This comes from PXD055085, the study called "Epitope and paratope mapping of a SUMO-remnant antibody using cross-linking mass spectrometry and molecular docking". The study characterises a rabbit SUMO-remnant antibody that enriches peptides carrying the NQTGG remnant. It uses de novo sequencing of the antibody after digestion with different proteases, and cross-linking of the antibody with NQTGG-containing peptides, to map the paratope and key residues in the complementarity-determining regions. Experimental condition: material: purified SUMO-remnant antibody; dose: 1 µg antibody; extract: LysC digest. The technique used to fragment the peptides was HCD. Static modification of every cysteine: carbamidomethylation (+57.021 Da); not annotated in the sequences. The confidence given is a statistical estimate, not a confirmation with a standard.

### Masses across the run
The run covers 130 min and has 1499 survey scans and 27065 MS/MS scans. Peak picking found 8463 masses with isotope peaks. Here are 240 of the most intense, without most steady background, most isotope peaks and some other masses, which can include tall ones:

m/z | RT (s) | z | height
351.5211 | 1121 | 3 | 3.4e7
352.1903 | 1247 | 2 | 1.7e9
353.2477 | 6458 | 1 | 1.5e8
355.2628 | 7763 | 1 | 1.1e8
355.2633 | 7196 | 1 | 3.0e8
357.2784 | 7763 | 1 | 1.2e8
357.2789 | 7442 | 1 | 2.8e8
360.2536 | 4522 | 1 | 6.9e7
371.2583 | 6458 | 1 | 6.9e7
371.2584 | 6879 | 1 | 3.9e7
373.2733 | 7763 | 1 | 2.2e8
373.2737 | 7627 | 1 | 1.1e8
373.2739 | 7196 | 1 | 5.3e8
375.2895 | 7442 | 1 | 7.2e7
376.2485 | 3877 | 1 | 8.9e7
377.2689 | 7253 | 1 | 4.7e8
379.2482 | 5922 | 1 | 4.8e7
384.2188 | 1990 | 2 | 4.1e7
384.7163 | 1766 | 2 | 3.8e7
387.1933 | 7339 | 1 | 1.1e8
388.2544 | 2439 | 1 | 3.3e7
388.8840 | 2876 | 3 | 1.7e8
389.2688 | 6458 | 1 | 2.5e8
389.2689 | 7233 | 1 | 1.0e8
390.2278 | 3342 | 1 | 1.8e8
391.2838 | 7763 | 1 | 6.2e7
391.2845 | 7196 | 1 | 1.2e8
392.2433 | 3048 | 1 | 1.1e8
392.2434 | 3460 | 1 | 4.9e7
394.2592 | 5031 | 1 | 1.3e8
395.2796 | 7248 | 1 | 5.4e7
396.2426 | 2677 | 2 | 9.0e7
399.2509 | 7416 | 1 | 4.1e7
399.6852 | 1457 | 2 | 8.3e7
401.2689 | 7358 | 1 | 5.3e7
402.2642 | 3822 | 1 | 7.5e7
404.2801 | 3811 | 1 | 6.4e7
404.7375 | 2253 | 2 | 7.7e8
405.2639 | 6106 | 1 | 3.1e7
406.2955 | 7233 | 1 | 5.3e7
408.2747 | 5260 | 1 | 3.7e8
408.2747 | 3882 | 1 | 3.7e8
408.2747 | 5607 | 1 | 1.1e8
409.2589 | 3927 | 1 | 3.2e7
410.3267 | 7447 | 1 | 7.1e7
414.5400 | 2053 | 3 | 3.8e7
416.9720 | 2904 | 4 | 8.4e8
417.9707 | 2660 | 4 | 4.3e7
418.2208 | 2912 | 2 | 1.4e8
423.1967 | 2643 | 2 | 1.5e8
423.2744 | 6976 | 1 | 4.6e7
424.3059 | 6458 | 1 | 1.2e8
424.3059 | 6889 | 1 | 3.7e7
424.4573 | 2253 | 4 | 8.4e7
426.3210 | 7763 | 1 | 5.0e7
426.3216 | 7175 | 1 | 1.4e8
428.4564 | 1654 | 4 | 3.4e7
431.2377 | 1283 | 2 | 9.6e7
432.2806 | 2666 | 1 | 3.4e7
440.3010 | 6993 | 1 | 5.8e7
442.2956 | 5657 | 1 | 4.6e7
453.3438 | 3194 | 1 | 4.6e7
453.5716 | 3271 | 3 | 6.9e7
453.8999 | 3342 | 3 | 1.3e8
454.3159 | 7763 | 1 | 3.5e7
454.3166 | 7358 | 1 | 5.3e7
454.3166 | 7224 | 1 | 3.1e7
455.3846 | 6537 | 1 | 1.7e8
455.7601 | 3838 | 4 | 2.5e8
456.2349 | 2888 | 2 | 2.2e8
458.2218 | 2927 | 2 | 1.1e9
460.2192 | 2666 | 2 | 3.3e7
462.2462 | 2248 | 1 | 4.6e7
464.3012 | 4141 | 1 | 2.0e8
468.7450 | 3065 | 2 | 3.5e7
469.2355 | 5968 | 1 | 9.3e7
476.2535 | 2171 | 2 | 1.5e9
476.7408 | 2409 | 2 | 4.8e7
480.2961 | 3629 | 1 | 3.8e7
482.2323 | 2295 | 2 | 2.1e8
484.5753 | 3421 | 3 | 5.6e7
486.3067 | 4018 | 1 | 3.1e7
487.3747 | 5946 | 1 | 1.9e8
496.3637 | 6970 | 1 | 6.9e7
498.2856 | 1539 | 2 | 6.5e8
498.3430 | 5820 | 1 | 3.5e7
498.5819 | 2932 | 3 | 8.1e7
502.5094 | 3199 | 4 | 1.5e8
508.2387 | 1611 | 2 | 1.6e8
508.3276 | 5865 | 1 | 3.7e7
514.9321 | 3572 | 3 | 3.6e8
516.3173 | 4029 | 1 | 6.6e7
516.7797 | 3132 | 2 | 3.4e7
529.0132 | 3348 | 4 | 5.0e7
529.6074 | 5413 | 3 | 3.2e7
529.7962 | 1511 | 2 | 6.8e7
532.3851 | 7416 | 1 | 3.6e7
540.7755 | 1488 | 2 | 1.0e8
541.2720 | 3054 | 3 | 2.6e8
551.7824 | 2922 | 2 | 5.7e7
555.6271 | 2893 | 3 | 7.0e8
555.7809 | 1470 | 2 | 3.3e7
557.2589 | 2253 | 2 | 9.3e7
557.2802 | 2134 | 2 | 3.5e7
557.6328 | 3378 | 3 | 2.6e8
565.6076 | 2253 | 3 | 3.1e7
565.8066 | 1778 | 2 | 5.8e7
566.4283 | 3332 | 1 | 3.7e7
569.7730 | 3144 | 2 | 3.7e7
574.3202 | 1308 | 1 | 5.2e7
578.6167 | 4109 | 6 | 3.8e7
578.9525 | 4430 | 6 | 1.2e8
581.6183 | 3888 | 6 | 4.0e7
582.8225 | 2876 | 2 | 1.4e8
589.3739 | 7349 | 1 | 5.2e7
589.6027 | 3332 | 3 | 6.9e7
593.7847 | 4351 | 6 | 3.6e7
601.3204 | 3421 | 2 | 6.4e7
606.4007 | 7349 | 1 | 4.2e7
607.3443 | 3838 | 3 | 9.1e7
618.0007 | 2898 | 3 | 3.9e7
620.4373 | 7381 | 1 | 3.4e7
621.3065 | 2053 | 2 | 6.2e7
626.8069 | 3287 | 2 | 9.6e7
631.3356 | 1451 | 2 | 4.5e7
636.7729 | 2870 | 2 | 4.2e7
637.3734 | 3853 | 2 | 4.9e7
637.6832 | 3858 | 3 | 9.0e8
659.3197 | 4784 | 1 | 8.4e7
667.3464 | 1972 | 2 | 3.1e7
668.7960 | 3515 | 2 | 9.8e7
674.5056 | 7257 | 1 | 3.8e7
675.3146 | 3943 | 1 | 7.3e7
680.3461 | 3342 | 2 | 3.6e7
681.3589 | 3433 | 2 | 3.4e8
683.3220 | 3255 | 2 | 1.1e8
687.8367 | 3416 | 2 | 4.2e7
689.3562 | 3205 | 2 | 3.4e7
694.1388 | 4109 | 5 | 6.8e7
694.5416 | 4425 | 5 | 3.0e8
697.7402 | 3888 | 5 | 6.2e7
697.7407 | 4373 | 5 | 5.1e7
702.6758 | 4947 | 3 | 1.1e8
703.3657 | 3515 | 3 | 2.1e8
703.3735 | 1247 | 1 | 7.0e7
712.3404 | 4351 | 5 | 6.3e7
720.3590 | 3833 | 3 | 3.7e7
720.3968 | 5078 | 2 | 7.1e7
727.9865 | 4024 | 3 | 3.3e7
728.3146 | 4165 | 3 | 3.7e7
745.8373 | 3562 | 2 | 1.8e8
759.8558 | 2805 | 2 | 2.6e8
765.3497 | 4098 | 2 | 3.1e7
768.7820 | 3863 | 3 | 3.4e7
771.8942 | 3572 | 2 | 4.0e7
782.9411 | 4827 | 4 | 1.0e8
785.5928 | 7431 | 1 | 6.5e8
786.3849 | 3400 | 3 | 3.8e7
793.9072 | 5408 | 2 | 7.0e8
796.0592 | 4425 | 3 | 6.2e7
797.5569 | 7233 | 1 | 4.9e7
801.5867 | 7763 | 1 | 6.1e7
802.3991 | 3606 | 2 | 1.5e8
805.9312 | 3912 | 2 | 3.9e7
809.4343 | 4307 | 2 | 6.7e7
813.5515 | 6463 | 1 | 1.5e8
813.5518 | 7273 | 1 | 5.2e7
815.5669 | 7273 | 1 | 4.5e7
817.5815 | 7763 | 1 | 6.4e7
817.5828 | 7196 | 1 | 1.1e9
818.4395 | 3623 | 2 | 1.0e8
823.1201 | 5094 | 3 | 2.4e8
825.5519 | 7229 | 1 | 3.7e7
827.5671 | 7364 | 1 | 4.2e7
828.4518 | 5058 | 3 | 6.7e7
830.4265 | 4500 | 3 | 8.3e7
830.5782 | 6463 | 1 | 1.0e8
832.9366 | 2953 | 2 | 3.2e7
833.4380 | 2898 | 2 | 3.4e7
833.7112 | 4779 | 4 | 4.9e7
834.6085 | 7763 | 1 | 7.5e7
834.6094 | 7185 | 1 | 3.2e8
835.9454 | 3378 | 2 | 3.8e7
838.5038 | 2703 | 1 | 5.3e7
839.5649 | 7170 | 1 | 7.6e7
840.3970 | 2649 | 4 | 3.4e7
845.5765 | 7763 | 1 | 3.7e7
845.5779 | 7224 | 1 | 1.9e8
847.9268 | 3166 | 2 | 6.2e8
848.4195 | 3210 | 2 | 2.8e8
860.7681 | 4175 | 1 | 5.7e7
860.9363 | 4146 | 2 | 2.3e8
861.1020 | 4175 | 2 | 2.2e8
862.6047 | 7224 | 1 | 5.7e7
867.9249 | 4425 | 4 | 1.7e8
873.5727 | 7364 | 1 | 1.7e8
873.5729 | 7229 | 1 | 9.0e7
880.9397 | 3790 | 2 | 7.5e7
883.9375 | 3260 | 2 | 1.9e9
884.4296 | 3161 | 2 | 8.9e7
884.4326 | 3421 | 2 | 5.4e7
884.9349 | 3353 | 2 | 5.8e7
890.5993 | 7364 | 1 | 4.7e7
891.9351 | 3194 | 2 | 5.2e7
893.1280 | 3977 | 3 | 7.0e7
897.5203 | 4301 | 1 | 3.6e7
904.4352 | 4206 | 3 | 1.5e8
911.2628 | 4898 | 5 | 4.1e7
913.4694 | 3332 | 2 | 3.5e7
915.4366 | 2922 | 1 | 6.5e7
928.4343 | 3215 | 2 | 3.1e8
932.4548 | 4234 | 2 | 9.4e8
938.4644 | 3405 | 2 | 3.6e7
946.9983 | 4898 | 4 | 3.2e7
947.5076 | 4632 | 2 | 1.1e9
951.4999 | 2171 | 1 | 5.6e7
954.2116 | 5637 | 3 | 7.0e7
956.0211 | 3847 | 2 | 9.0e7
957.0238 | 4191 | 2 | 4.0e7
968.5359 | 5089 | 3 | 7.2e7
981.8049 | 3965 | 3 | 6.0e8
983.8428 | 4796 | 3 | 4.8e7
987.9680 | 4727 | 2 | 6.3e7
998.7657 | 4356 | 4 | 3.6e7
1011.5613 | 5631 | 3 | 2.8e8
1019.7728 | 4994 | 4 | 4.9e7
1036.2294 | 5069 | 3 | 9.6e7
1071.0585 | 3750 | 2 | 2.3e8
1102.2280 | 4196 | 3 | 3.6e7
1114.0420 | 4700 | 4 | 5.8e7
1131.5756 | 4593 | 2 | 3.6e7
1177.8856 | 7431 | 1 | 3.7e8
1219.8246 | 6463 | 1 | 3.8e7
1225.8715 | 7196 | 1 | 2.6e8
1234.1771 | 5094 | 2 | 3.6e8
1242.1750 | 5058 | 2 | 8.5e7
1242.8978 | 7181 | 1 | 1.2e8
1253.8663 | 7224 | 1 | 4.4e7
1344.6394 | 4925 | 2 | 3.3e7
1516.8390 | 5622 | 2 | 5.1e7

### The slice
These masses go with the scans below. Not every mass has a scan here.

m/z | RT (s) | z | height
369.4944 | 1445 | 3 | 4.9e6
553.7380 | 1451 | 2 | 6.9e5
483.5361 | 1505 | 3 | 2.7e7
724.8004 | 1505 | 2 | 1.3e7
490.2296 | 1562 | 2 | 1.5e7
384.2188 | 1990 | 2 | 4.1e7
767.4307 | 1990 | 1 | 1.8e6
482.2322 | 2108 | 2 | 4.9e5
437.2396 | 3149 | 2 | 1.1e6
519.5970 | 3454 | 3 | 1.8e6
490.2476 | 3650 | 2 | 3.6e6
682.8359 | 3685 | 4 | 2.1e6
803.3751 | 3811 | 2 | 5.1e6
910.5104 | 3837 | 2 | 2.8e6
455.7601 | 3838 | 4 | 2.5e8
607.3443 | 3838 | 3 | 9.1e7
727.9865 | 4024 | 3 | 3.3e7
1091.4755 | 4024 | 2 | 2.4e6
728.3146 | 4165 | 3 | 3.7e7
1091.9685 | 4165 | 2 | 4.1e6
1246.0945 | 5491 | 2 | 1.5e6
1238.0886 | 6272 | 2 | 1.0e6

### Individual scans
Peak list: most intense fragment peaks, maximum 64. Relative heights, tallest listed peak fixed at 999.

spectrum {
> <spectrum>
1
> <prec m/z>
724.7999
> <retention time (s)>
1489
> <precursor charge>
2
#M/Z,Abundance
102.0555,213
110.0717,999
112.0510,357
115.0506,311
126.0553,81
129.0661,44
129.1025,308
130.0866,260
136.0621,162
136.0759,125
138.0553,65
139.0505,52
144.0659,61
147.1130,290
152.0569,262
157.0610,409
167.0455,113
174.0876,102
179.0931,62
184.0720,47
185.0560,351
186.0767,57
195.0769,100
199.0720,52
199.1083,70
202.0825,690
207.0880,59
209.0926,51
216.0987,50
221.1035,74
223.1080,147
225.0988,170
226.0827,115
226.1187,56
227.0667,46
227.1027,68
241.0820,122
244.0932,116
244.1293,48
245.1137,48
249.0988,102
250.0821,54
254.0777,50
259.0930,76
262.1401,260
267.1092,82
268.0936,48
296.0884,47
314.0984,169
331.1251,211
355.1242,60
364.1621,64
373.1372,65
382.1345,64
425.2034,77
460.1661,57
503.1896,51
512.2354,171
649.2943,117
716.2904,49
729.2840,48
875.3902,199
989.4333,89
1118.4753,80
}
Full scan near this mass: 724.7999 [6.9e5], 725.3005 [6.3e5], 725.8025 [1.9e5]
Fragment assignments: y_1 at 147.1130, y_2 at 262.1401, y_3 at 425.2034, y_4 at 512.2354, y_5 at 649.2943, y_7 at 875.3902, y_8 at 989.4333, y_9 at 1118.4753, b_2 at 202.0825, b_3 at 331.1251, b_4 at 460.1661, y_1-H2O at 129.1025, y_1-NH3 at 130.0866, y_2-H2O at 244.1293, y_2-NH3 at 245.1137, b_2-H2O at 184.0720, b_2-NH3 at 185.0560, b_3-NH3 at 314.0984, a_2 at 174.0876, precursor-NH3++ at 716.2904, int. PE-CO at 199.1083, int. HS-H2O at 207.0880, int. PE-H2O at 209.0926, int. NE-CO at 216.0987, int. HS at 225.0988, int. NE-H2O at 226.0827, int. PE at 227.1027, int. EE-H2O at 241.0820, int. NE at 244.0932, int. EH-H2O at 249.0988, int. EE at 259.0930, int. EH at 267.1092, int. NEE-H2O at 355.1242, int. PEH at 364.1621, int. NEE at 373.1372, int. HSYD at 503.1896, int. PEHSYD at 729.2840, immonium E at 102.0555, immonium H at 110.0717, immonium Y at 136.0759
Peptide call: SNEENPEHSYDK
Confidence: secure

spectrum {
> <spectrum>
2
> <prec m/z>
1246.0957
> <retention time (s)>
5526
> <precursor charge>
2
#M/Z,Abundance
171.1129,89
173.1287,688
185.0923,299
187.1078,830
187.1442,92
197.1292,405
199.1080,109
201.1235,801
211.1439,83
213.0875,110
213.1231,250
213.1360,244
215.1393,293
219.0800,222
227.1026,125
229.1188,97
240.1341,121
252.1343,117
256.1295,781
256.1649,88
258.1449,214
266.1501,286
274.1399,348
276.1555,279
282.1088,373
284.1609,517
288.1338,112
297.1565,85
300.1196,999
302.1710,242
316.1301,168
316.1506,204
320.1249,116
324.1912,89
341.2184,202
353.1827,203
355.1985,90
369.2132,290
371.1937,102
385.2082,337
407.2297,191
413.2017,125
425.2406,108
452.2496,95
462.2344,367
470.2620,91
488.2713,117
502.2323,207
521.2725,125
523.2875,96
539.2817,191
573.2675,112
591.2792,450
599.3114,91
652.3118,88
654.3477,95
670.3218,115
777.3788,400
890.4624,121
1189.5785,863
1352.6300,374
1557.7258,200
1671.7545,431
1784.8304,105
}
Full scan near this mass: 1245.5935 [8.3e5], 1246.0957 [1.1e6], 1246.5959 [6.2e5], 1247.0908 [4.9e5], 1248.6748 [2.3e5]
Fragment assignments: y_2 at 276.1555, y_3 at 462.2344, y_4 at 591.2792, y_6 at 777.3788, y_7 at 890.4624, y_10 at 1189.5785, y_11 at 1352.6300, b_2 at 187.1078, y_2-H2O at 258.1449, y_4-H2O at 573.2675, int. PSD-H2O at 282.1088, int. SLT-H2O at 284.1609, int. PSD at 300.1196, int. SLT at 302.1710, int. SDI at 316.1506, int. PSDI at 413.2017, int. SVEW at 502.2323
Peptide call: VSLTCM(ox)INGFYPSDISVEWEK
Confidence: probable

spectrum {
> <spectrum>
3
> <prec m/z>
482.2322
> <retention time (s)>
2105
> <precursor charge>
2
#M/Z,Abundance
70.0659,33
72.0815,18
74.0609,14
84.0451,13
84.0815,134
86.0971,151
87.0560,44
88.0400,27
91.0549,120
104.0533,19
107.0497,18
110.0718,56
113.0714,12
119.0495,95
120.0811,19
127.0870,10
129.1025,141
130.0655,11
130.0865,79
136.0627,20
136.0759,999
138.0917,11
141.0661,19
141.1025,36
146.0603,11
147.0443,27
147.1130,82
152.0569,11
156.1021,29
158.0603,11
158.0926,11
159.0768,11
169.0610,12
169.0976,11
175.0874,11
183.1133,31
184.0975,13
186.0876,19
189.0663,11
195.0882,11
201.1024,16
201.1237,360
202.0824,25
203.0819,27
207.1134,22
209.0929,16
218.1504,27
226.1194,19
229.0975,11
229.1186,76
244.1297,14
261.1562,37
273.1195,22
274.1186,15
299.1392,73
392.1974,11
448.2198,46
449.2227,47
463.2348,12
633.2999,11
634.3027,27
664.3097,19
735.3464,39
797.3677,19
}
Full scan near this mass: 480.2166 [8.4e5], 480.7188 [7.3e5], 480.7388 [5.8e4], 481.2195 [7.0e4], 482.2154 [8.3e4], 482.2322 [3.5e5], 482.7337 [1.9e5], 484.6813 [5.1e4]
Fragment assignments: y_1 at 147.1130, y_2 at 261.1562, y_3 at 392.1974, y_4 at 463.2348, y_6 at 664.3097, y_7 at 735.3464, b_2 at 229.1186, y_1-H2O at 129.1025, y_1-NH3 at 130.0865, y_2-NH3 at 244.1297, a_1 at 88.0400, a_2 at 201.1237, int. ASN at 273.1195, immonium K-NH3 at 84.0815, immonium L/I at 86.0971, immonium N at 87.0560, immonium M at 104.0533
Peptide call: DLASNAMNK
Confidence: secure

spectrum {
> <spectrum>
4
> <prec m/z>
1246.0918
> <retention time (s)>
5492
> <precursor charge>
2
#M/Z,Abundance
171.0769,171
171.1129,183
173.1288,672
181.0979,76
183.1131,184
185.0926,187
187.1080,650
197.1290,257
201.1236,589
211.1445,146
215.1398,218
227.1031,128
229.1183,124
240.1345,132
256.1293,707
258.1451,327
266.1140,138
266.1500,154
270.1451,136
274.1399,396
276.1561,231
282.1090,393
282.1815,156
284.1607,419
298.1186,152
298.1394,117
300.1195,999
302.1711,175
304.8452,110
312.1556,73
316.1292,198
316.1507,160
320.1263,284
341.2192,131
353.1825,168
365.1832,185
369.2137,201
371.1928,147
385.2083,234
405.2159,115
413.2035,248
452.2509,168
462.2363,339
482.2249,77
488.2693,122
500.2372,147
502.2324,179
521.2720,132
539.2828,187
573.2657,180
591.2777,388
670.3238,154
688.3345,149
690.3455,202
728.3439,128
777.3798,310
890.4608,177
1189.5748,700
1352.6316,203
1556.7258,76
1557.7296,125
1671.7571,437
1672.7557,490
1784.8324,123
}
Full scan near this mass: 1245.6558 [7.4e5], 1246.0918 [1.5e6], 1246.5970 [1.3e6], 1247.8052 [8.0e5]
The same precursor as scan 2. Shared peaks include that scan's b_2, y_2, y_3, y_4, y_6, y_7, y_10 and y_11.
Fragment assignments: y_2 at 276.1561, y_3 at 462.2363, y_4 at 591.2777, y_5 at 690.3455, y_6 at 777.3798, y_7 at 890.4608, y_10 at 1189.5748, y_11 at 1352.6316, y_13 at 1556.7258, b_2 at 187.1080, y_2-H2O at 258.1451, y_4-H2O at 573.2657, b_3-H2O at 282.1815, int. PSD-H2O at 282.1090, int. SLT-H2O at 284.1607, int. SDI-H2O at 298.1394, int. PSD at 300.1195, int. SLT at 302.1711, int. SDI at 316.1507, int. PSDI at 413.2035, int. PSDIS at 500.2372, int. SVEW at 502.2324, y_13 isotope at 1557.7296
Peptide call: VSLTCM(ox)INGFYPSDISVEWEK
Confidence: probable

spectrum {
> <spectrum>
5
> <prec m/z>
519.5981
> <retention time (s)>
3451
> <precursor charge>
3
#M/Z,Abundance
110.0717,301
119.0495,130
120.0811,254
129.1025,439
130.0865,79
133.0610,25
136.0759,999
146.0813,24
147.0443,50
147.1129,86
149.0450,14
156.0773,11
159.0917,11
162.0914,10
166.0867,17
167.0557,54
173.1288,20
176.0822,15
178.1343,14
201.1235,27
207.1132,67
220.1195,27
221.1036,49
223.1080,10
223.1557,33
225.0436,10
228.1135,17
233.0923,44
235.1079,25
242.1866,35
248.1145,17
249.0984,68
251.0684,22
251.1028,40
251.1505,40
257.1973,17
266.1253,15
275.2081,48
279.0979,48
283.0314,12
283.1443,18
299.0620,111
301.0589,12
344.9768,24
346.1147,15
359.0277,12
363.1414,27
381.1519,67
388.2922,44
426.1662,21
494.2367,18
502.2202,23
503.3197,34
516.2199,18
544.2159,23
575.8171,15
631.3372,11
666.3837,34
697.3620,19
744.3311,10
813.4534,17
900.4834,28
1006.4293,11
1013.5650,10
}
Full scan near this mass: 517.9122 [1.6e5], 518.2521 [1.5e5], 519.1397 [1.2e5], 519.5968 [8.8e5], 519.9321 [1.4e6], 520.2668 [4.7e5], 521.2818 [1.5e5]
Fragment assignments: y_1 at 147.1129, y_2 at 275.2081, y_3 at 388.2922, y_4 at 503.3197, y_5 at 666.3837, y_6 at 813.4534, y_7 at 900.4834, y_8 at 1013.5650, y_9++ at 575.8171, y_11++ at 697.3620, b_2 at 279.0979, b_4 at 544.2159, b_6 at 744.3311, y_1-H2O at 129.1025, y_1-NH3 at 130.0865, y_2-H2O at 257.1973, y_10-NH3++ at 631.3372, a_2 at 251.1028, a_4 at 516.2199, int. LS-CO at 173.1288, int. LS at 201.1235, int. SF-CO at 207.1132, int. HL-CO at 223.1557, int. SF at 235.1079, int. LK at 242.1866, int. HL at 251.1505, int. QH at 266.1253, int. DQH at 381.1519, int. FYD at 426.1662, int. DQHL at 494.2367, immonium H at 110.0717, immonium F at 120.0811, immonium Y at 136.0759
Peptide call: YDQHLSFYDLKK
Confidence: secure

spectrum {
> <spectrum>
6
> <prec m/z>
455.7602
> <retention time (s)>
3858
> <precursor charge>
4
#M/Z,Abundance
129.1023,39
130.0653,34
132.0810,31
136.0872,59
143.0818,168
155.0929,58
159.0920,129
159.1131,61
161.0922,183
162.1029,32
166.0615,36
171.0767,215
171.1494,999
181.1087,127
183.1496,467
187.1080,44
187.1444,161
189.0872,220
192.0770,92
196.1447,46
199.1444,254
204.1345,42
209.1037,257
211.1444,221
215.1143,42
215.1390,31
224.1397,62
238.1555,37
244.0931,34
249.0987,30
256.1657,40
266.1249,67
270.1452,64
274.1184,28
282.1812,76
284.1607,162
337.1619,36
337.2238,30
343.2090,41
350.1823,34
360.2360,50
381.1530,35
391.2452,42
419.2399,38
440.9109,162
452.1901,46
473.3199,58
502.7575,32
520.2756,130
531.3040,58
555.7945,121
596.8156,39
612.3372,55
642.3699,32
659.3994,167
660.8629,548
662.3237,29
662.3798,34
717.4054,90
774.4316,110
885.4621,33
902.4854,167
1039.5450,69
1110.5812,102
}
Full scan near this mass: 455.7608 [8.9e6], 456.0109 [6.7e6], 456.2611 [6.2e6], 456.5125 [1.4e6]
Fragment assignments: y_2 at 204.1345, y_3 at 360.2360, y_4 at 473.3199, y_5 at 659.3994, y_6 at 774.4316, y_7 at 902.4854, y_8 at 1039.5450, y_8++ at 520.2756, y_9 at 1110.5812, y_9++ at 555.7945, y_10++ at 612.3372, y_11++ at 660.8629, y_11+++ at 440.9109, y_12++ at 717.4054, b_2 at 199.1444, y_1-H2O at 129.1023, y_2-NH3 at 187.1080, y_3-NH3 at 343.2090, y_5-NH3 at 642.3699, y_7-NH3 at 885.4621, a_2 at 171.1494, int. ST-CO at 161.0922, int. ST-H2O at 171.0767, int. AH-CO at 181.1087, int. LP-CO at 183.1496, int. TL-CO at 187.1444, int. ST at 189.0872, int. AH at 209.1037, int. LP at 211.1444, int. TL at 215.1390, int. QD at 244.0931, int. HQ at 266.1249, int. PIA at 282.1812, int. AHQ at 337.1619, int. HQD at 381.1530, int. PIAH at 419.2399, int. AHQD at 452.1901, int. PIAHQD at 662.3237, immonium W at 159.0920
Peptide call: VVSTLPIAHQDWLRGK
Confidence: secure

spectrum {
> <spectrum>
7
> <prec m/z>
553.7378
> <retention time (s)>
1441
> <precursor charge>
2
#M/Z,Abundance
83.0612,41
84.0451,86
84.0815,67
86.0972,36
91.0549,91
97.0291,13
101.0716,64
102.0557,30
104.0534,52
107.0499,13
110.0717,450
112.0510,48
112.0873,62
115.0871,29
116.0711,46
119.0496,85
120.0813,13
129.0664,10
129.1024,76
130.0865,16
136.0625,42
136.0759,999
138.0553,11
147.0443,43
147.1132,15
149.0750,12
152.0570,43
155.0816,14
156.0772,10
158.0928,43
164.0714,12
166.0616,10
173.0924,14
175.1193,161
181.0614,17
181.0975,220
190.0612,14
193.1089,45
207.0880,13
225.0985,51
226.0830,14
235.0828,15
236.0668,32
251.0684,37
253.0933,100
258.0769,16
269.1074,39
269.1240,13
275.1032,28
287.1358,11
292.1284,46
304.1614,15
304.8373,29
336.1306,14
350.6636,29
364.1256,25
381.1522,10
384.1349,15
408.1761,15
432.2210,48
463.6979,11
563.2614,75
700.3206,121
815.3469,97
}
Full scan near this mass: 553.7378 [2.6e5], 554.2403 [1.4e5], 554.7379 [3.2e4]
Fragment assignments: y_1 at 175.1193, y_2 at 304.1614, y_3 at 432.2210, y_4 at 563.2614, y_5 at 700.3206, y_5++ at 350.6636, y_6 at 815.3469, y_6++ at 408.1761, b_2 at 292.1284, y_1-NH3 at 158.0928, y_2-NH3 at 287.1358, y_7-NH3++ at 463.6979, b_2-NH3 at 275.1032, int. DH-CO at 225.0985, int. DH at 253.0933, int. HM at 269.1074, int. QDH at 381.1522, int. DHM at 384.1349, immonium E-H2O at 84.0451, immonium Q at 101.0716, immonium E at 102.0557, immonium M at 104.0534, immonium H at 110.0717, immonium R-NH3 at 112.0873, immonium Y at 136.0759
Peptide call: YQDHMQER
Confidence: secure

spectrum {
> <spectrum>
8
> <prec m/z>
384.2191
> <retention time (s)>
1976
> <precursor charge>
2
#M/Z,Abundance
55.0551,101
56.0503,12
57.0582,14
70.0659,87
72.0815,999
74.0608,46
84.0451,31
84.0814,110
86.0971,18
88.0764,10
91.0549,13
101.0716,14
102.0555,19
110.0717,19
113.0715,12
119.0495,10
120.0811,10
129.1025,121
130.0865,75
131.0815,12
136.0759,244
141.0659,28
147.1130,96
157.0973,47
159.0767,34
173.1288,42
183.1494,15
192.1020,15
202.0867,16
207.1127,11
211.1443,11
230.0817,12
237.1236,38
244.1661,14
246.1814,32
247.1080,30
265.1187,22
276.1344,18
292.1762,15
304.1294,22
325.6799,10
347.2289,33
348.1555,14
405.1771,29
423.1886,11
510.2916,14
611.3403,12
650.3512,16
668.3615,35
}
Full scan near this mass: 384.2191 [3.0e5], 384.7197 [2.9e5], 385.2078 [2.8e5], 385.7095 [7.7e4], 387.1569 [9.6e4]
Fragment assignments: y_1 at 147.1130, y_2 at 246.1814, y_3 at 347.2289, y_4 at 510.2916, y_5 at 611.3403, y_6 at 668.3615, b_2 at 157.0973, y_1-NH3 at 130.0865, y_6-H2O at 650.3512, y_6-H2O++ at 325.6799, a_2 at 129.1025, int. GT-CO at 131.0815, int. GT-H2O at 141.0659, int. GT at 159.0767, int. TY-CO at 237.1236, int. TY-H2O at 247.1080, int. TY at 265.1187, int. GTYT at 423.1886, immonium V at 72.0815, immonium T at 74.0608, immonium K-NH3 at 84.0814, immonium Y at 136.0759
Peptide call: VGTYTVK
Confidence: secure

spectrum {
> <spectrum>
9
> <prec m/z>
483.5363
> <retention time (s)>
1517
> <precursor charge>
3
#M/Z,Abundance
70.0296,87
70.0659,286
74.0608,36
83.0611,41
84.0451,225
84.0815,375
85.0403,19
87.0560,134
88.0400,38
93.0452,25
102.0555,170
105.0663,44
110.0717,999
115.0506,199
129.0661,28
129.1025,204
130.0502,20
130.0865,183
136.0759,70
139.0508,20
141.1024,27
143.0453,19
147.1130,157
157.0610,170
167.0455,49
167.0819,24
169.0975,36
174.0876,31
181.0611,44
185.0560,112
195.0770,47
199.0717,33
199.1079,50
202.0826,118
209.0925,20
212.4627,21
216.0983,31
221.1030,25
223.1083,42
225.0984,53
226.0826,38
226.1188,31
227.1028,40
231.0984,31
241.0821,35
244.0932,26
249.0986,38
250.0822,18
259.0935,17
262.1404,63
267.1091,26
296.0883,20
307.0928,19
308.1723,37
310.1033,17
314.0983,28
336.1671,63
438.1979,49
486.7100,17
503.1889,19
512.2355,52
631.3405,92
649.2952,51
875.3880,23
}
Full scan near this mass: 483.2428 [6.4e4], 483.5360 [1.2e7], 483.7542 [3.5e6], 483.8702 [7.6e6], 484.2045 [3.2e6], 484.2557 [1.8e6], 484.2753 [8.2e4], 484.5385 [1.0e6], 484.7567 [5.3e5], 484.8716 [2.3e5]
The same neutral mass as scan 1, at another charge and at about the same time. The peaks in common include that scan's b_2, y_1, y_2, y_4, y_5 and y_7.
Fragment assignments: y_1 at 147.1130, y_1++ at 74.0608, y_2 at 262.1404, y_4 at 512.2355, y_5 at 649.2952, y_7 at 875.3880, y_7++ at 438.1979, b_2 at 202.0826, y_1-H2O at 129.1025, y_1-NH3 at 130.0865, y_8-NH3++ at 486.7100, b_2-NH3 at 185.0560, b_3-NH3 at 314.0983, a_2 at 174.0876, int. PE-CO at 199.1079, int. PE-H2O at 209.0925, int. NE-CO at 216.0983, int. HS at 225.0984, int. NE-H2O at 226.0826, int. PE at 227.1028, int. EE-CO at 231.0984, int. EE-H2O at 241.0821, int. NE at 244.0932, int. EH-H2O at 249.0986, int. EE at 259.0935, int. EH at 267.1091, int. HSYD at 503.1889, immonium P at 70.0659, immonium E-H2O at 84.0451, immonium K-NH3 at 84.0815, immonium N at 87.0560, immonium D at 88.0400, immonium E at 102.0555, immonium H at 110.0717, immonium Y at 136.0759
Peptide call: SNEENPEHSYDK
Confidence: secure

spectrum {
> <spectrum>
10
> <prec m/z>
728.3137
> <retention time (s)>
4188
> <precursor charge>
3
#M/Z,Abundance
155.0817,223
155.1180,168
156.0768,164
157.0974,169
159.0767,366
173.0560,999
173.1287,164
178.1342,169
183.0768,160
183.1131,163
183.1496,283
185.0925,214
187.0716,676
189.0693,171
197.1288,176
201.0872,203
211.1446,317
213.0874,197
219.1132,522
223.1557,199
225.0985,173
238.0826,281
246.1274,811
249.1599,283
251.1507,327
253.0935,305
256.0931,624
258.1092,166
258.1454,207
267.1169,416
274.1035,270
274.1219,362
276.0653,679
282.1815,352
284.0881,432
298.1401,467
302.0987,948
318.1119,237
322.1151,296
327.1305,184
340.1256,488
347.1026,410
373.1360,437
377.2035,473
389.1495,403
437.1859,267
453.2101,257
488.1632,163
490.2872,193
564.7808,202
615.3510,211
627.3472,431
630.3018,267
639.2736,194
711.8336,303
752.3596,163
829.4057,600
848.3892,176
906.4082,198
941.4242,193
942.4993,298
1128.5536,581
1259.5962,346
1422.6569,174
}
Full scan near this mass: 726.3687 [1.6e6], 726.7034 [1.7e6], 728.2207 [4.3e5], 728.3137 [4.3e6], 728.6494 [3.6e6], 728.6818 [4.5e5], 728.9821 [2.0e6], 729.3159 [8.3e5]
Fragment assignments: y_3 at 377.2035, y_4 at 490.2872, y_5 at 627.3472, y_7 at 829.4057, y_8 at 942.4993, y_10 at 1128.5536, y_10++ at 564.7808, y_11 at 1259.5962, y_11++ at 630.3018, y_12 at 1422.6569, y_12++ at 711.8336, y_14++ at 848.3892, y_16++ at 941.4242, b_2 at 173.0560, b_3 at 302.0987, b_4 at 373.1360, b_5 at 488.1632, y_2-H2O at 258.1454, b_3-H2O at 284.0881, a_3 at 274.1035, int. GEA at 258.1092, int. MGE at 318.1119, int. SDH-H2O at 322.1151, int. SDH at 340.1256, int. ADC at 347.1026, int. DCL at 389.1495, int. CLY at 437.1859, int. ISDH at 453.2101
Peptide call: N(deam)GEADCLYMGEISDHLTEK
Confidence: probable

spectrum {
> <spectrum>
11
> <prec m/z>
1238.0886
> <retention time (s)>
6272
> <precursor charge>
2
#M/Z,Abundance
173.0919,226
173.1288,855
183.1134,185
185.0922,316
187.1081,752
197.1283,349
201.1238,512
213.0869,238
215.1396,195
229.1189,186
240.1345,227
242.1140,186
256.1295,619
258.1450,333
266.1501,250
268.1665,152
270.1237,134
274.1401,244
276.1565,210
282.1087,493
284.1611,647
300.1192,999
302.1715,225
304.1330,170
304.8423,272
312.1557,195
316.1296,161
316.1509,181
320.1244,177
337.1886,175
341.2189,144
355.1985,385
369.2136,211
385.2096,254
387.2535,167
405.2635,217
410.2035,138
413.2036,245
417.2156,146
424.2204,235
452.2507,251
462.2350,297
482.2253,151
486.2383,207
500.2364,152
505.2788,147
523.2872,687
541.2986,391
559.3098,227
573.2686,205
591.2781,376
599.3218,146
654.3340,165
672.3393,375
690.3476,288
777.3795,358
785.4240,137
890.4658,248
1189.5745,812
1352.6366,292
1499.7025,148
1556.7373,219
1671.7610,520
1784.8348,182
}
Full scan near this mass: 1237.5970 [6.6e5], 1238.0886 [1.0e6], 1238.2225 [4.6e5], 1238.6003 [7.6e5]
Against scan 4, this peptide measures about 16.01 Da lighter. Shared peaks include that scan's y_3, y_4, y_5, y_6, y_7, y_10, y_11 and y_13.
Fragment assignments: y_2 at 276.1565, y_3 at 462.2350, y_4 at 591.2781, y_5 at 690.3476, y_6 at 777.3795, y_7 at 890.4658, y_10 at 1189.5745, y_11 at 1352.6366, y_12 at 1499.7025, y_13 at 1556.7373, b_2 at 187.1081, y_2-H2O at 258.1450, y_4-H2O at 573.2686, y_5-H2O at 672.3393, int. PSD-H2O at 282.1087, int. SLT-H2O at 284.1611, int. PSD at 300.1192, int. SLT at 302.1715, int. SDI at 316.1509, int. PSDI at 413.2036, int. PSDIS at 500.2364
Peptide call: VSLTCMINGFYPSDISVEWEK
Confidence: secure

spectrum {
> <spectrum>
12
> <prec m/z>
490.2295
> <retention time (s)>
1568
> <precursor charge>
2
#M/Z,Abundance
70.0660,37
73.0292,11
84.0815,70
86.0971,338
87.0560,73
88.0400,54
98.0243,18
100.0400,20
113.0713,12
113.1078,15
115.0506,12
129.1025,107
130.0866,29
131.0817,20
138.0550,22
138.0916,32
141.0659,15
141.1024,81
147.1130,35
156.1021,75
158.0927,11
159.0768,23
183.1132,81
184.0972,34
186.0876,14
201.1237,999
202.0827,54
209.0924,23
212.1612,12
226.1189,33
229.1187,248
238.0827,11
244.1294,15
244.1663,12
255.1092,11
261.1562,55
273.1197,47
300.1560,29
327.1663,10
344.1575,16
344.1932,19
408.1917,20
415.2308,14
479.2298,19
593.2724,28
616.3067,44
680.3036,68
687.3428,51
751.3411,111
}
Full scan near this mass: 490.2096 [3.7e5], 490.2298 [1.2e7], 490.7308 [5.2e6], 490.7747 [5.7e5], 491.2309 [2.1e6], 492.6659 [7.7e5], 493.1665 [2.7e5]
Against scan 3, the neutral mass is about 15.99 Da heavier. Shared peaks include scan 3's b_2, y_1 and y_2. Shifted by that mass: scan 3's y_3 to 408.1917, y_4 to 479.2298, y_6 to 680.3036, y_7 to 751.3411.
Fragment assignments: y_1 at 147.1130, y_2 at 261.1562, y_3 at 408.1917, y_4 at 479.2298, y_5 at 593.2724, y_6 at 680.3036, y_7 at 751.3411, b_2 at 229.1187, b_3 at 300.1560, y_1-H2O at 129.1025, y_1-NH3 at 130.0866, y_2-NH3 at 244.1294, y_3-CH4SO at 344.1932, y_4-CH4SO at 415.2308, y_6-CH4SO at 616.3067, y_7-CH4SO at 687.3428, a_1 at 88.0400, a_2 at 201.1237, int. AS-CO at 131.0817, int. AS-H2O at 141.0659, int. NA-CO at 158.0927, int. AS at 159.0768, int. NA at 186.0876, int. SN at 202.0827, int. ASN-H2O at 255.1092, int. ASN at 273.1197, int. ASNA at 344.1575, immonium K-NH3 at 84.0815, immonium L/I at 86.0971, immonium N at 87.0560
Peptide call: DLASNAM(ox)NK
Confidence: secure

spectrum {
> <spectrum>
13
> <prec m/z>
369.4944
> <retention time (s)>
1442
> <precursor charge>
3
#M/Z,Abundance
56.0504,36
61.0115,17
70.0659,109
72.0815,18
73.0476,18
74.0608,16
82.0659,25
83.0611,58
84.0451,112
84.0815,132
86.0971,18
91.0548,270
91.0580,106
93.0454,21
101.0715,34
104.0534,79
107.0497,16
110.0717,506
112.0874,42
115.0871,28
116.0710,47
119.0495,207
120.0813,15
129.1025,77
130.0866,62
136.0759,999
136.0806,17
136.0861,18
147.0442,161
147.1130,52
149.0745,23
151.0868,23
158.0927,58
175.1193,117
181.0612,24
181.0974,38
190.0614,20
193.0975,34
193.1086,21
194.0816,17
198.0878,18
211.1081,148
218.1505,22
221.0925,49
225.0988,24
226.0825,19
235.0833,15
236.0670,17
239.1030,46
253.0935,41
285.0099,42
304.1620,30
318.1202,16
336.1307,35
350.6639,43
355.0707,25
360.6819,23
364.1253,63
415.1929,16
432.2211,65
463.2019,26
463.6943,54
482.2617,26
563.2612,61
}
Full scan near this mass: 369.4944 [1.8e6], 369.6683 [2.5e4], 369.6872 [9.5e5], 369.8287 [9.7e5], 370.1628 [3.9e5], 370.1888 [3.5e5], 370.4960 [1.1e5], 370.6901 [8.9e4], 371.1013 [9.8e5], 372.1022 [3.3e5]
Same neutral mass as scan 7, in a different charge state and at about the same time. Recurring here: scan 7's y_1, y_2, y_3, y_4 and y_5++.
Fragment assignments: y_1 at 175.1193, y_2 at 304.1620, y_3 at 432.2211, y_4 at 563.2612, y_5++ at 350.6639, y_1-NH3 at 158.0927, y_3-NH3 at 415.1929, y_7-H2O++ at 463.2019, y_7-NH3++ at 463.6943, int. DH-CO at 225.0988, int. DH at 253.0935, immonium E-H2O at 84.0451, immonium Q at 101.0715, immonium M at 104.0534, immonium H at 110.0717, immonium R-NH3 at 112.0874, immonium Y at 136.0759
Peptide call: YQDHMQER
Confidence: secure

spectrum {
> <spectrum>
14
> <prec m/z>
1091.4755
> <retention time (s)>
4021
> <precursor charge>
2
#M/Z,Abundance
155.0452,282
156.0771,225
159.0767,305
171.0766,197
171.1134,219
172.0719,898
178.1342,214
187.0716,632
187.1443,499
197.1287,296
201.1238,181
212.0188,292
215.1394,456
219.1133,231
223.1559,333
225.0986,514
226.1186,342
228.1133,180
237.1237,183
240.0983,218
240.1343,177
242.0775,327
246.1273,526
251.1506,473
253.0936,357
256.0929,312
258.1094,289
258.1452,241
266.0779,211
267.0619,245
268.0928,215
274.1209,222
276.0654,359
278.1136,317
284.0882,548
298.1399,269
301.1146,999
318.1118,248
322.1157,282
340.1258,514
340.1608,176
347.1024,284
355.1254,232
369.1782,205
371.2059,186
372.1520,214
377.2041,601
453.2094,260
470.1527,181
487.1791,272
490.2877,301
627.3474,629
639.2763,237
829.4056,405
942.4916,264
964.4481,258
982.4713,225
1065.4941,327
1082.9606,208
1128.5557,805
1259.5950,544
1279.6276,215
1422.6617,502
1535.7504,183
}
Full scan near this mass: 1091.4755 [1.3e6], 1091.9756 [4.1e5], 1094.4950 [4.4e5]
Relative to scan 10, this peptide measures about 0.98 Da lighter. Recurring here: scan 10's y_3, y_4, y_5, y_7, y_8, y_10, y_11 and y_12. Moved by the same mass: that scan's b_2 to 172.0719, b_3 to 301.1146, b_4 to 372.1520, b_5 to 487.1791.
Fragment assignments: y_3 at 377.2041, y_4 at 490.2877, y_5 at 627.3474, y_7 at 829.4056, y_8 at 942.4916, y_10 at 1128.5557, y_11 at 1259.5950, y_12 at 1422.6617, y_13 at 1535.7504, b_2 at 172.0719, b_3 at 301.1146, b_4 at 372.1520, b_5 at 487.1791, y_2-H2O at 258.1452, b_2-NH3 at 155.0452, b_3-NH3 at 284.0882, b_4-NH3 at 355.1254, b_5-NH3 at 470.1527, precursor-NH3++ at 1082.9606, int. GEA-H2O at 240.0983, int. GEA at 258.1094, int. MGE at 318.1118, int. SDH-H2O at 322.1157, int. SDH at 340.1258, int. ADC at 347.1024, int. ISDH at 453.2094
Peptide call: NGEADCLYMGEISDHLTEK
Confidence: secure

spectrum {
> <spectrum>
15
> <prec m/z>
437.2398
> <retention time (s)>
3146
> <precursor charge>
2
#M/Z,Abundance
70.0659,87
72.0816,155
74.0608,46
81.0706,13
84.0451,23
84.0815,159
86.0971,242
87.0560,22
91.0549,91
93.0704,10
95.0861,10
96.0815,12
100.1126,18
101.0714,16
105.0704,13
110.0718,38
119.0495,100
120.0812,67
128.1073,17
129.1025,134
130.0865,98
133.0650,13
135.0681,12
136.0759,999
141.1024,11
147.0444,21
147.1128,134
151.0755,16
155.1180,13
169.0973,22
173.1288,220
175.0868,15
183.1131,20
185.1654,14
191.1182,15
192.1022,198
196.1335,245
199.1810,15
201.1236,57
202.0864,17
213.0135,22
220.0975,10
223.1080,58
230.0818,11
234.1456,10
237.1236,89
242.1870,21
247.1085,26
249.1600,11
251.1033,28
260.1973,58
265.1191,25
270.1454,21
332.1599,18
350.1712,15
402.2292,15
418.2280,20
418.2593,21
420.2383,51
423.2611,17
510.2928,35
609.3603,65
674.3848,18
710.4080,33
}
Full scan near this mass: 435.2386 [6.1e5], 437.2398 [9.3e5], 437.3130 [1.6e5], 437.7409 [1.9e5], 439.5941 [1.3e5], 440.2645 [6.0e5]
Fragment assignments: y_1 at 147.1128, y_2 at 260.1973, y_3 at 423.2611, y_4 at 510.2928, y_5 at 609.3603, y_6 at 710.4080, b_2 at 265.1191, y_1-H2O at 129.1025, y_1-NH3 at 130.0865, y_2-H2O at 242.1870, b_2-H2O at 247.1085, a_2 at 237.1236, int. TV-CO at 173.1288, int. TV-H2O at 183.1131, int. TV at 201.1236, int. SY-CO at 223.1080, int. SY at 251.1033, int. VSY-H2O at 332.1599, int. VSY at 350.1712, immonium V at 72.0816, immonium T at 74.0608, immonium K-NH3 at 84.0815, immonium L/I at 86.0971, immonium Y at 136.0759
Peptide call: YTVSYLK
Confidence: secure

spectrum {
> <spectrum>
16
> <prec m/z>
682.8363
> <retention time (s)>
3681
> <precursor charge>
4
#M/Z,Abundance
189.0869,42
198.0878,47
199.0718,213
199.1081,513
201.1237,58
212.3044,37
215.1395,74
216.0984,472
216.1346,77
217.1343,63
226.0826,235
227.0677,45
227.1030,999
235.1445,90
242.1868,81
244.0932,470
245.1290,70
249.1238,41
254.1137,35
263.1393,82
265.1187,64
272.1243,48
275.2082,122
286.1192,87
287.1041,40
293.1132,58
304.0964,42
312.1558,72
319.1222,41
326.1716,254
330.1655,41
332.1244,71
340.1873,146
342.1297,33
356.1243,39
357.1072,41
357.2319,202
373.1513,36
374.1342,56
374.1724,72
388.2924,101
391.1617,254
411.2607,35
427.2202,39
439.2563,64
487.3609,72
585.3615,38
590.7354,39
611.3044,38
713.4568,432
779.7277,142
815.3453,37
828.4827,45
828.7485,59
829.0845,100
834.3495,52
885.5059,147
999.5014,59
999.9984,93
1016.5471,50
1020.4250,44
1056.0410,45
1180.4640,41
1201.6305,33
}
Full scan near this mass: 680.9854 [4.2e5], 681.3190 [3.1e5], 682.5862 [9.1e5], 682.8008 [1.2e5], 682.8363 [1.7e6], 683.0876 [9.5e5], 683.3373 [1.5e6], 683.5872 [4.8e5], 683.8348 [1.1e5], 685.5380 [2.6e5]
Fragment assignments: y_2 at 275.2082, y_3 at 388.2924, y_4 at 487.3609, y_6 at 713.4568, y_6++ at 357.2319, y_7 at 828.4827, y_8 at 885.5059, y_9 at 1016.5471, y_11 at 1201.6305, y_18++ at 999.5014, y_19++ at 1056.0410, y_21+++ at 779.7277, y_22+++ at 828.7485, b_2 at 244.0932, b_3 at 391.1617, b_2-H2O at 226.0826, b_2-NH3 at 227.0677, b_3-H2O at 373.1513, b_3-NH3 at 374.1342, a_2 at 216.0984, int. ST at 189.0869, int. PE-CO at 199.1081, int. IS at 201.1237, int. SK at 216.1346, int. FP-CO at 217.1343, int. PE at 227.1030, int. LK at 242.1868, int. FP at 245.1290, int. YE-CO at 265.1187, int. YE at 293.1132, int. MGD at 304.0964, int. EIS-H2O at 312.1558, int. PEV at 326.1716, int. EIS at 330.1655, int. PEI at 340.1873, int. DPE at 342.1297, int. EFP at 374.1724, int. PEIS at 427.2202, int. PEVL at 439.2563, y_22+++ isotope at 829.0845, y_18++ isotope at 999.9984
Peptide call: NEFPEISTTSKYEANMGDPEVLKK with an M+1 precursor
Confidence: secure

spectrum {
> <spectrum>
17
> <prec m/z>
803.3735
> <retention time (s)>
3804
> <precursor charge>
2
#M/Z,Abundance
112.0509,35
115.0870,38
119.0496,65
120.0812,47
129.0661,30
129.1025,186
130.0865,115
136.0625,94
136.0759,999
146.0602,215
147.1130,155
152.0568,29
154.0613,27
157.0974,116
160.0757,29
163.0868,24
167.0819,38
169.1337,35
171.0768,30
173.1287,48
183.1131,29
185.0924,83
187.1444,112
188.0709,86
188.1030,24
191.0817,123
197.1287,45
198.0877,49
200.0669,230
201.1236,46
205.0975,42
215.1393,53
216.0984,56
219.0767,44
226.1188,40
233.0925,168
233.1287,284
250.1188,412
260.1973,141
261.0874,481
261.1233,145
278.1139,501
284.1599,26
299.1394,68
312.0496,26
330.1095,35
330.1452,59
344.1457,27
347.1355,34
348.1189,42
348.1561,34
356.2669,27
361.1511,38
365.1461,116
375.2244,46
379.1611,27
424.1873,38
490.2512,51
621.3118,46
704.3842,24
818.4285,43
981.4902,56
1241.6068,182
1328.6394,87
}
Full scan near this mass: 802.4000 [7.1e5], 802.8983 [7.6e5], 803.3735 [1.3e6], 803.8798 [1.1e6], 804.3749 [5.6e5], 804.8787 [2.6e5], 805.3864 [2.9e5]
Fragment assignments: y_1 at 147.1130, y_2 at 260.1973, y_3 at 375.2244, y_4 at 490.2512, y_6 at 704.3842, y_7 at 818.4285, y_8 at 981.4902, y_10 at 1241.6068, y_10++ at 621.3118, y_11 at 1328.6394, b_2 at 278.1139, b_3 at 365.1461, y_1-H2O at 129.1025, y_1-NH3 at 130.0865, b_2-NH3 at 261.0874, b_3-H2O at 347.1355, b_3-NH3 at 348.1189, a_2 at 250.1188, int. SP-CO at 157.0974, int. SP-H2O at 167.0819, int. SP at 185.0924, int. TI-CO at 187.1444, int. NT-CO at 188.1030, int. TI-H2O at 197.1287, int. NT-H2O at 198.0877, int. TI at 215.1393, int. NT at 216.0984, int. PY-CO at 233.1287, int. PY at 261.1233, int. YSP-H2O at 330.1452, int. IDD at 344.1457, int. YSP at 348.1561, int. YNT-H2O at 361.1511, int. YNT at 379.1611, int. PYY at 424.1873, immonium Y at 136.0759
Peptide call: NYSPYYNTIDDLK
Confidence: secure

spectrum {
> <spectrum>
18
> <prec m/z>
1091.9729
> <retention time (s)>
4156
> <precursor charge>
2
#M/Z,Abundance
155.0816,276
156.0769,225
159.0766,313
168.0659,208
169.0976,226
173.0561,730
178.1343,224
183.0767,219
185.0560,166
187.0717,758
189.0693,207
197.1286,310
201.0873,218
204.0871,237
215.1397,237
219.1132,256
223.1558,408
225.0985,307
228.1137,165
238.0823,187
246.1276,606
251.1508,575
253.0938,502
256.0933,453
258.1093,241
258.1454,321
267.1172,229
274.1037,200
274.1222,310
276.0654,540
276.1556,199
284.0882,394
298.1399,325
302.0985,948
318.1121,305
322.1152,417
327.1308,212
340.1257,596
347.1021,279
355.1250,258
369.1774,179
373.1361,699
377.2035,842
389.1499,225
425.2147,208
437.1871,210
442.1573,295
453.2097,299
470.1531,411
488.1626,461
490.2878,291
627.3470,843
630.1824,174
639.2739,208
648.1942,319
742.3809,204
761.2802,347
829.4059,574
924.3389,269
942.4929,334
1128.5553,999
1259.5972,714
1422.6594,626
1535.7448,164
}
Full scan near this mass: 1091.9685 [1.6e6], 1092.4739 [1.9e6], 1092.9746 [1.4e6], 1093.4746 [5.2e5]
Same neutral mass as scan 10, in a different charge state. The peaks in common include that scan's y_3, y_4, y_5, y_7, y_8, y_10, y_11 and y_12.
Fragment assignments: y_2 at 276.1556, y_3 at 377.2035, y_4 at 490.2878, y_5 at 627.3470, y_6 at 742.3809, y_7 at 829.4059, y_8 at 942.4929, y_10 at 1128.5553, y_11 at 1259.5972, y_12 at 1422.6594, y_13 at 1535.7448, b_2 at 173.0561, b_3 at 302.0985, b_4 at 373.1361, b_5 at 488.1626, b_6 at 648.1942, b_7 at 761.2802, b_8 at 924.3389, y_2-H2O at 258.1454, b_3-H2O at 284.0882, b_4-H2O at 355.1250, b_5-H2O at 470.1531, b_6-H2O at 630.1824, a_3 at 274.1037, int. GE-CO at 159.0766, int. EA-H2O at 183.0767, int. GE at 187.0717, int. MG at 189.0693, int. LT-H2O at 197.1286, int. EA at 201.0873, int. LT at 215.1397, int. HL-CO at 223.1558, int. DH-CO at 225.0985, int. CL-CO at 246.1276, int. HL at 251.1508, int. DH at 253.0938, int. GEA at 258.1093, int. CL at 274.1222, int. DC at 276.0654, int. MGE at 318.1121, int. SDH-H2O at 322.1152, int. SDH at 340.1257, int. ADC at 347.1021, int. DCL at 389.1499, int. CLY at 437.1871, int. ISDH at 453.2097
Peptide call: N(deam)GEADCLYMGEISDHLTEK
Confidence: secure

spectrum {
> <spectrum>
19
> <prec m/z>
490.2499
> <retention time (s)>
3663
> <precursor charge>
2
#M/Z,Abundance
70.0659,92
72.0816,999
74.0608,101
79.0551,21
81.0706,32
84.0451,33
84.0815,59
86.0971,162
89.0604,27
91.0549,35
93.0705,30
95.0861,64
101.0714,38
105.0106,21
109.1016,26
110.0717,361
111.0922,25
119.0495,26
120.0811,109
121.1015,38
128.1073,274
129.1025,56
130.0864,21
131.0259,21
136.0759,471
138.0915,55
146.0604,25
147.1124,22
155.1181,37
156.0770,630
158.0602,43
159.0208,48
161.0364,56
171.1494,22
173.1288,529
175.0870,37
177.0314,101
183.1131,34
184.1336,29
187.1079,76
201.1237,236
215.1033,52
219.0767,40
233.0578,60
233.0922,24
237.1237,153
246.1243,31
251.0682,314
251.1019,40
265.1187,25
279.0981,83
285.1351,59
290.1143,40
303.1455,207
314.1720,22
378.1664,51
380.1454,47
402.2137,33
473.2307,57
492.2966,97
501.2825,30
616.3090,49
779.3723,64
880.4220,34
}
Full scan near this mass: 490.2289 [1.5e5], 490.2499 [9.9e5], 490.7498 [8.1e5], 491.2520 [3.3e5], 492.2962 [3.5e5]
Fragment assignments: y_1 at 156.0770, y_2 at 303.1455, y_3 at 402.2137, y_4 at 501.2825, y_5 at 616.3090, y_6 at 779.3723, y_7 at 880.4220, b_2 at 201.1237, y_2-H2O at 285.1351, b_2-H2O at 183.1131, a_2 at 173.1288, int. DV-CO at 187.1079, int. DV at 215.1033, int. TY-CO at 237.1237, int. YD-CO at 251.1019, int. TY at 265.1187, int. YD at 279.0981, int. DVV at 314.1720, int. YDV at 378.1664, int. TYD at 380.1454, immonium V at 72.0816, immonium T at 74.0608, immonium H at 110.0717, immonium F at 120.0811, immonium Y at 136.0759
Peptide call: VTYDVVFH
Confidence: secure

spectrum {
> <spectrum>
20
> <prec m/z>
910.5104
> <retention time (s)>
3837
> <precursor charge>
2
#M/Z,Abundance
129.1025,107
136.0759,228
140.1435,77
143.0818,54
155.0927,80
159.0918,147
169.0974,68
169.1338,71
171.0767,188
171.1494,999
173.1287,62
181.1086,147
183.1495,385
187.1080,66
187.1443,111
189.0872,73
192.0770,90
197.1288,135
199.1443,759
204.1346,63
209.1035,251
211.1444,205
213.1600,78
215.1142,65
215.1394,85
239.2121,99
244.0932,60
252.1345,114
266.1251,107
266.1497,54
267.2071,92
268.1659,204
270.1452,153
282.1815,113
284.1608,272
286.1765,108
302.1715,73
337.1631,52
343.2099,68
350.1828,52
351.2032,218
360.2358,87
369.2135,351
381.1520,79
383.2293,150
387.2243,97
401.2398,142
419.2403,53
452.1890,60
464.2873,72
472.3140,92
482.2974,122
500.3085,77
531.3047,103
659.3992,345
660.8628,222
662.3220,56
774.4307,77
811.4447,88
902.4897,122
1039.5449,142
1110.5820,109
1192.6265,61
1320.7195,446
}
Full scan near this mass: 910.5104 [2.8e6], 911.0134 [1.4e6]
The same neutral mass as scan 6, at another charge and at about the same time. Shared peaks include scan 6's y_2, y_3, y_5, y_6, y_7, y_8, y_9 and y_11++.
Fragment assignments: y_2 at 204.1346, y_3 at 360.2358, y_5 at 659.3992, y_6 at 774.4307, y_7 at 902.4897, y_8 at 1039.5449, y_9 at 1110.5820, y_11 at 1320.7195, y_11++ at 660.8628, y_14++ at 811.4447, b_2 at 199.1443, b_3 at 286.1765, b_4 at 387.2243, b_5 at 500.3085, y_1-H2O at 129.1025, y_2-NH3 at 187.1080, y_3-NH3 at 343.2099, b_3-H2O at 268.1659, b_4-H2O at 369.2135, b_5-H2O at 482.2974, a_2 at 171.1494, a_5 at 472.3140, int. ST-H2O at 171.0767, int. AH-CO at 181.1086, int. LP-CO at 183.1495, int. TL-CO at 187.1443, int. ST at 189.0872, int. TL-H2O at 197.1288, int. AH at 209.1035, int. LP at 211.1444, int. TL at 215.1394, int. QD at 244.0932, int. HQ at 266.1251, int. PIA at 282.1815, int. STL-H2O at 284.1608, int. STL at 302.1715, int. AHQ at 337.1631, int. HQD at 381.1520, int. VSTL at 401.2398, int. PIAH at 419.2403, int. AHQD at 452.1890, int. PIAHQD at 662.3220, immonium W at 159.0918
Peptide call: VVSTLPIAHQDWLRGK
Confidence: secure

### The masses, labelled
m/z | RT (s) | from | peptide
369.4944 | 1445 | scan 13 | YQDHMQER
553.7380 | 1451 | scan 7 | YQDHMQER
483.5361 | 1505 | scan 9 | SNEENPEHSYDK
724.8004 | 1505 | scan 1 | SNEENPEHSYDK
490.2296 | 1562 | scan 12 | DLASNAM(ox)NK
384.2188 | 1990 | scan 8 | VGTYTVK
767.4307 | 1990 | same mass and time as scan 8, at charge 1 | VGTYTVK
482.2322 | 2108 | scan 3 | DLASNAMNK
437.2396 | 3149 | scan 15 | YTVSYLK
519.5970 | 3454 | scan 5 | YDQHLSFYDLKK
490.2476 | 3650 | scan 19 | VTYDVVFH
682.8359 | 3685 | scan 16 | NEFPEISTTSKYEANMGDPEVLKK with an M+1 precursor
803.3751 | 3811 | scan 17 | NYSPYYNTIDDLK
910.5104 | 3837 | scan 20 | VVSTLPIAHQDWLRGK
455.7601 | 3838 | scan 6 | VVSTLPIAHQDWLRGK
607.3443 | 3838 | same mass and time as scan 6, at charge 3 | VVSTLPIAHQDWLRGK
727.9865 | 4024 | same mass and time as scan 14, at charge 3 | NGEADCLYMGEISDHLTEK
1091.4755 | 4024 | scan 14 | NGEADCLYMGEISDHLTEK
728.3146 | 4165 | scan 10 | N(deam)GEADCLYMGEISDHLTEK
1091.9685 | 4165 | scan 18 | N(deam)GEADCLYMGEISDHLTEK
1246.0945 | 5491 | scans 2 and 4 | VSLTCM(ox)INGFYPSDISVEWEK
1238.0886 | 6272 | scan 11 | VSLTCMINGFYPSDISVEWEK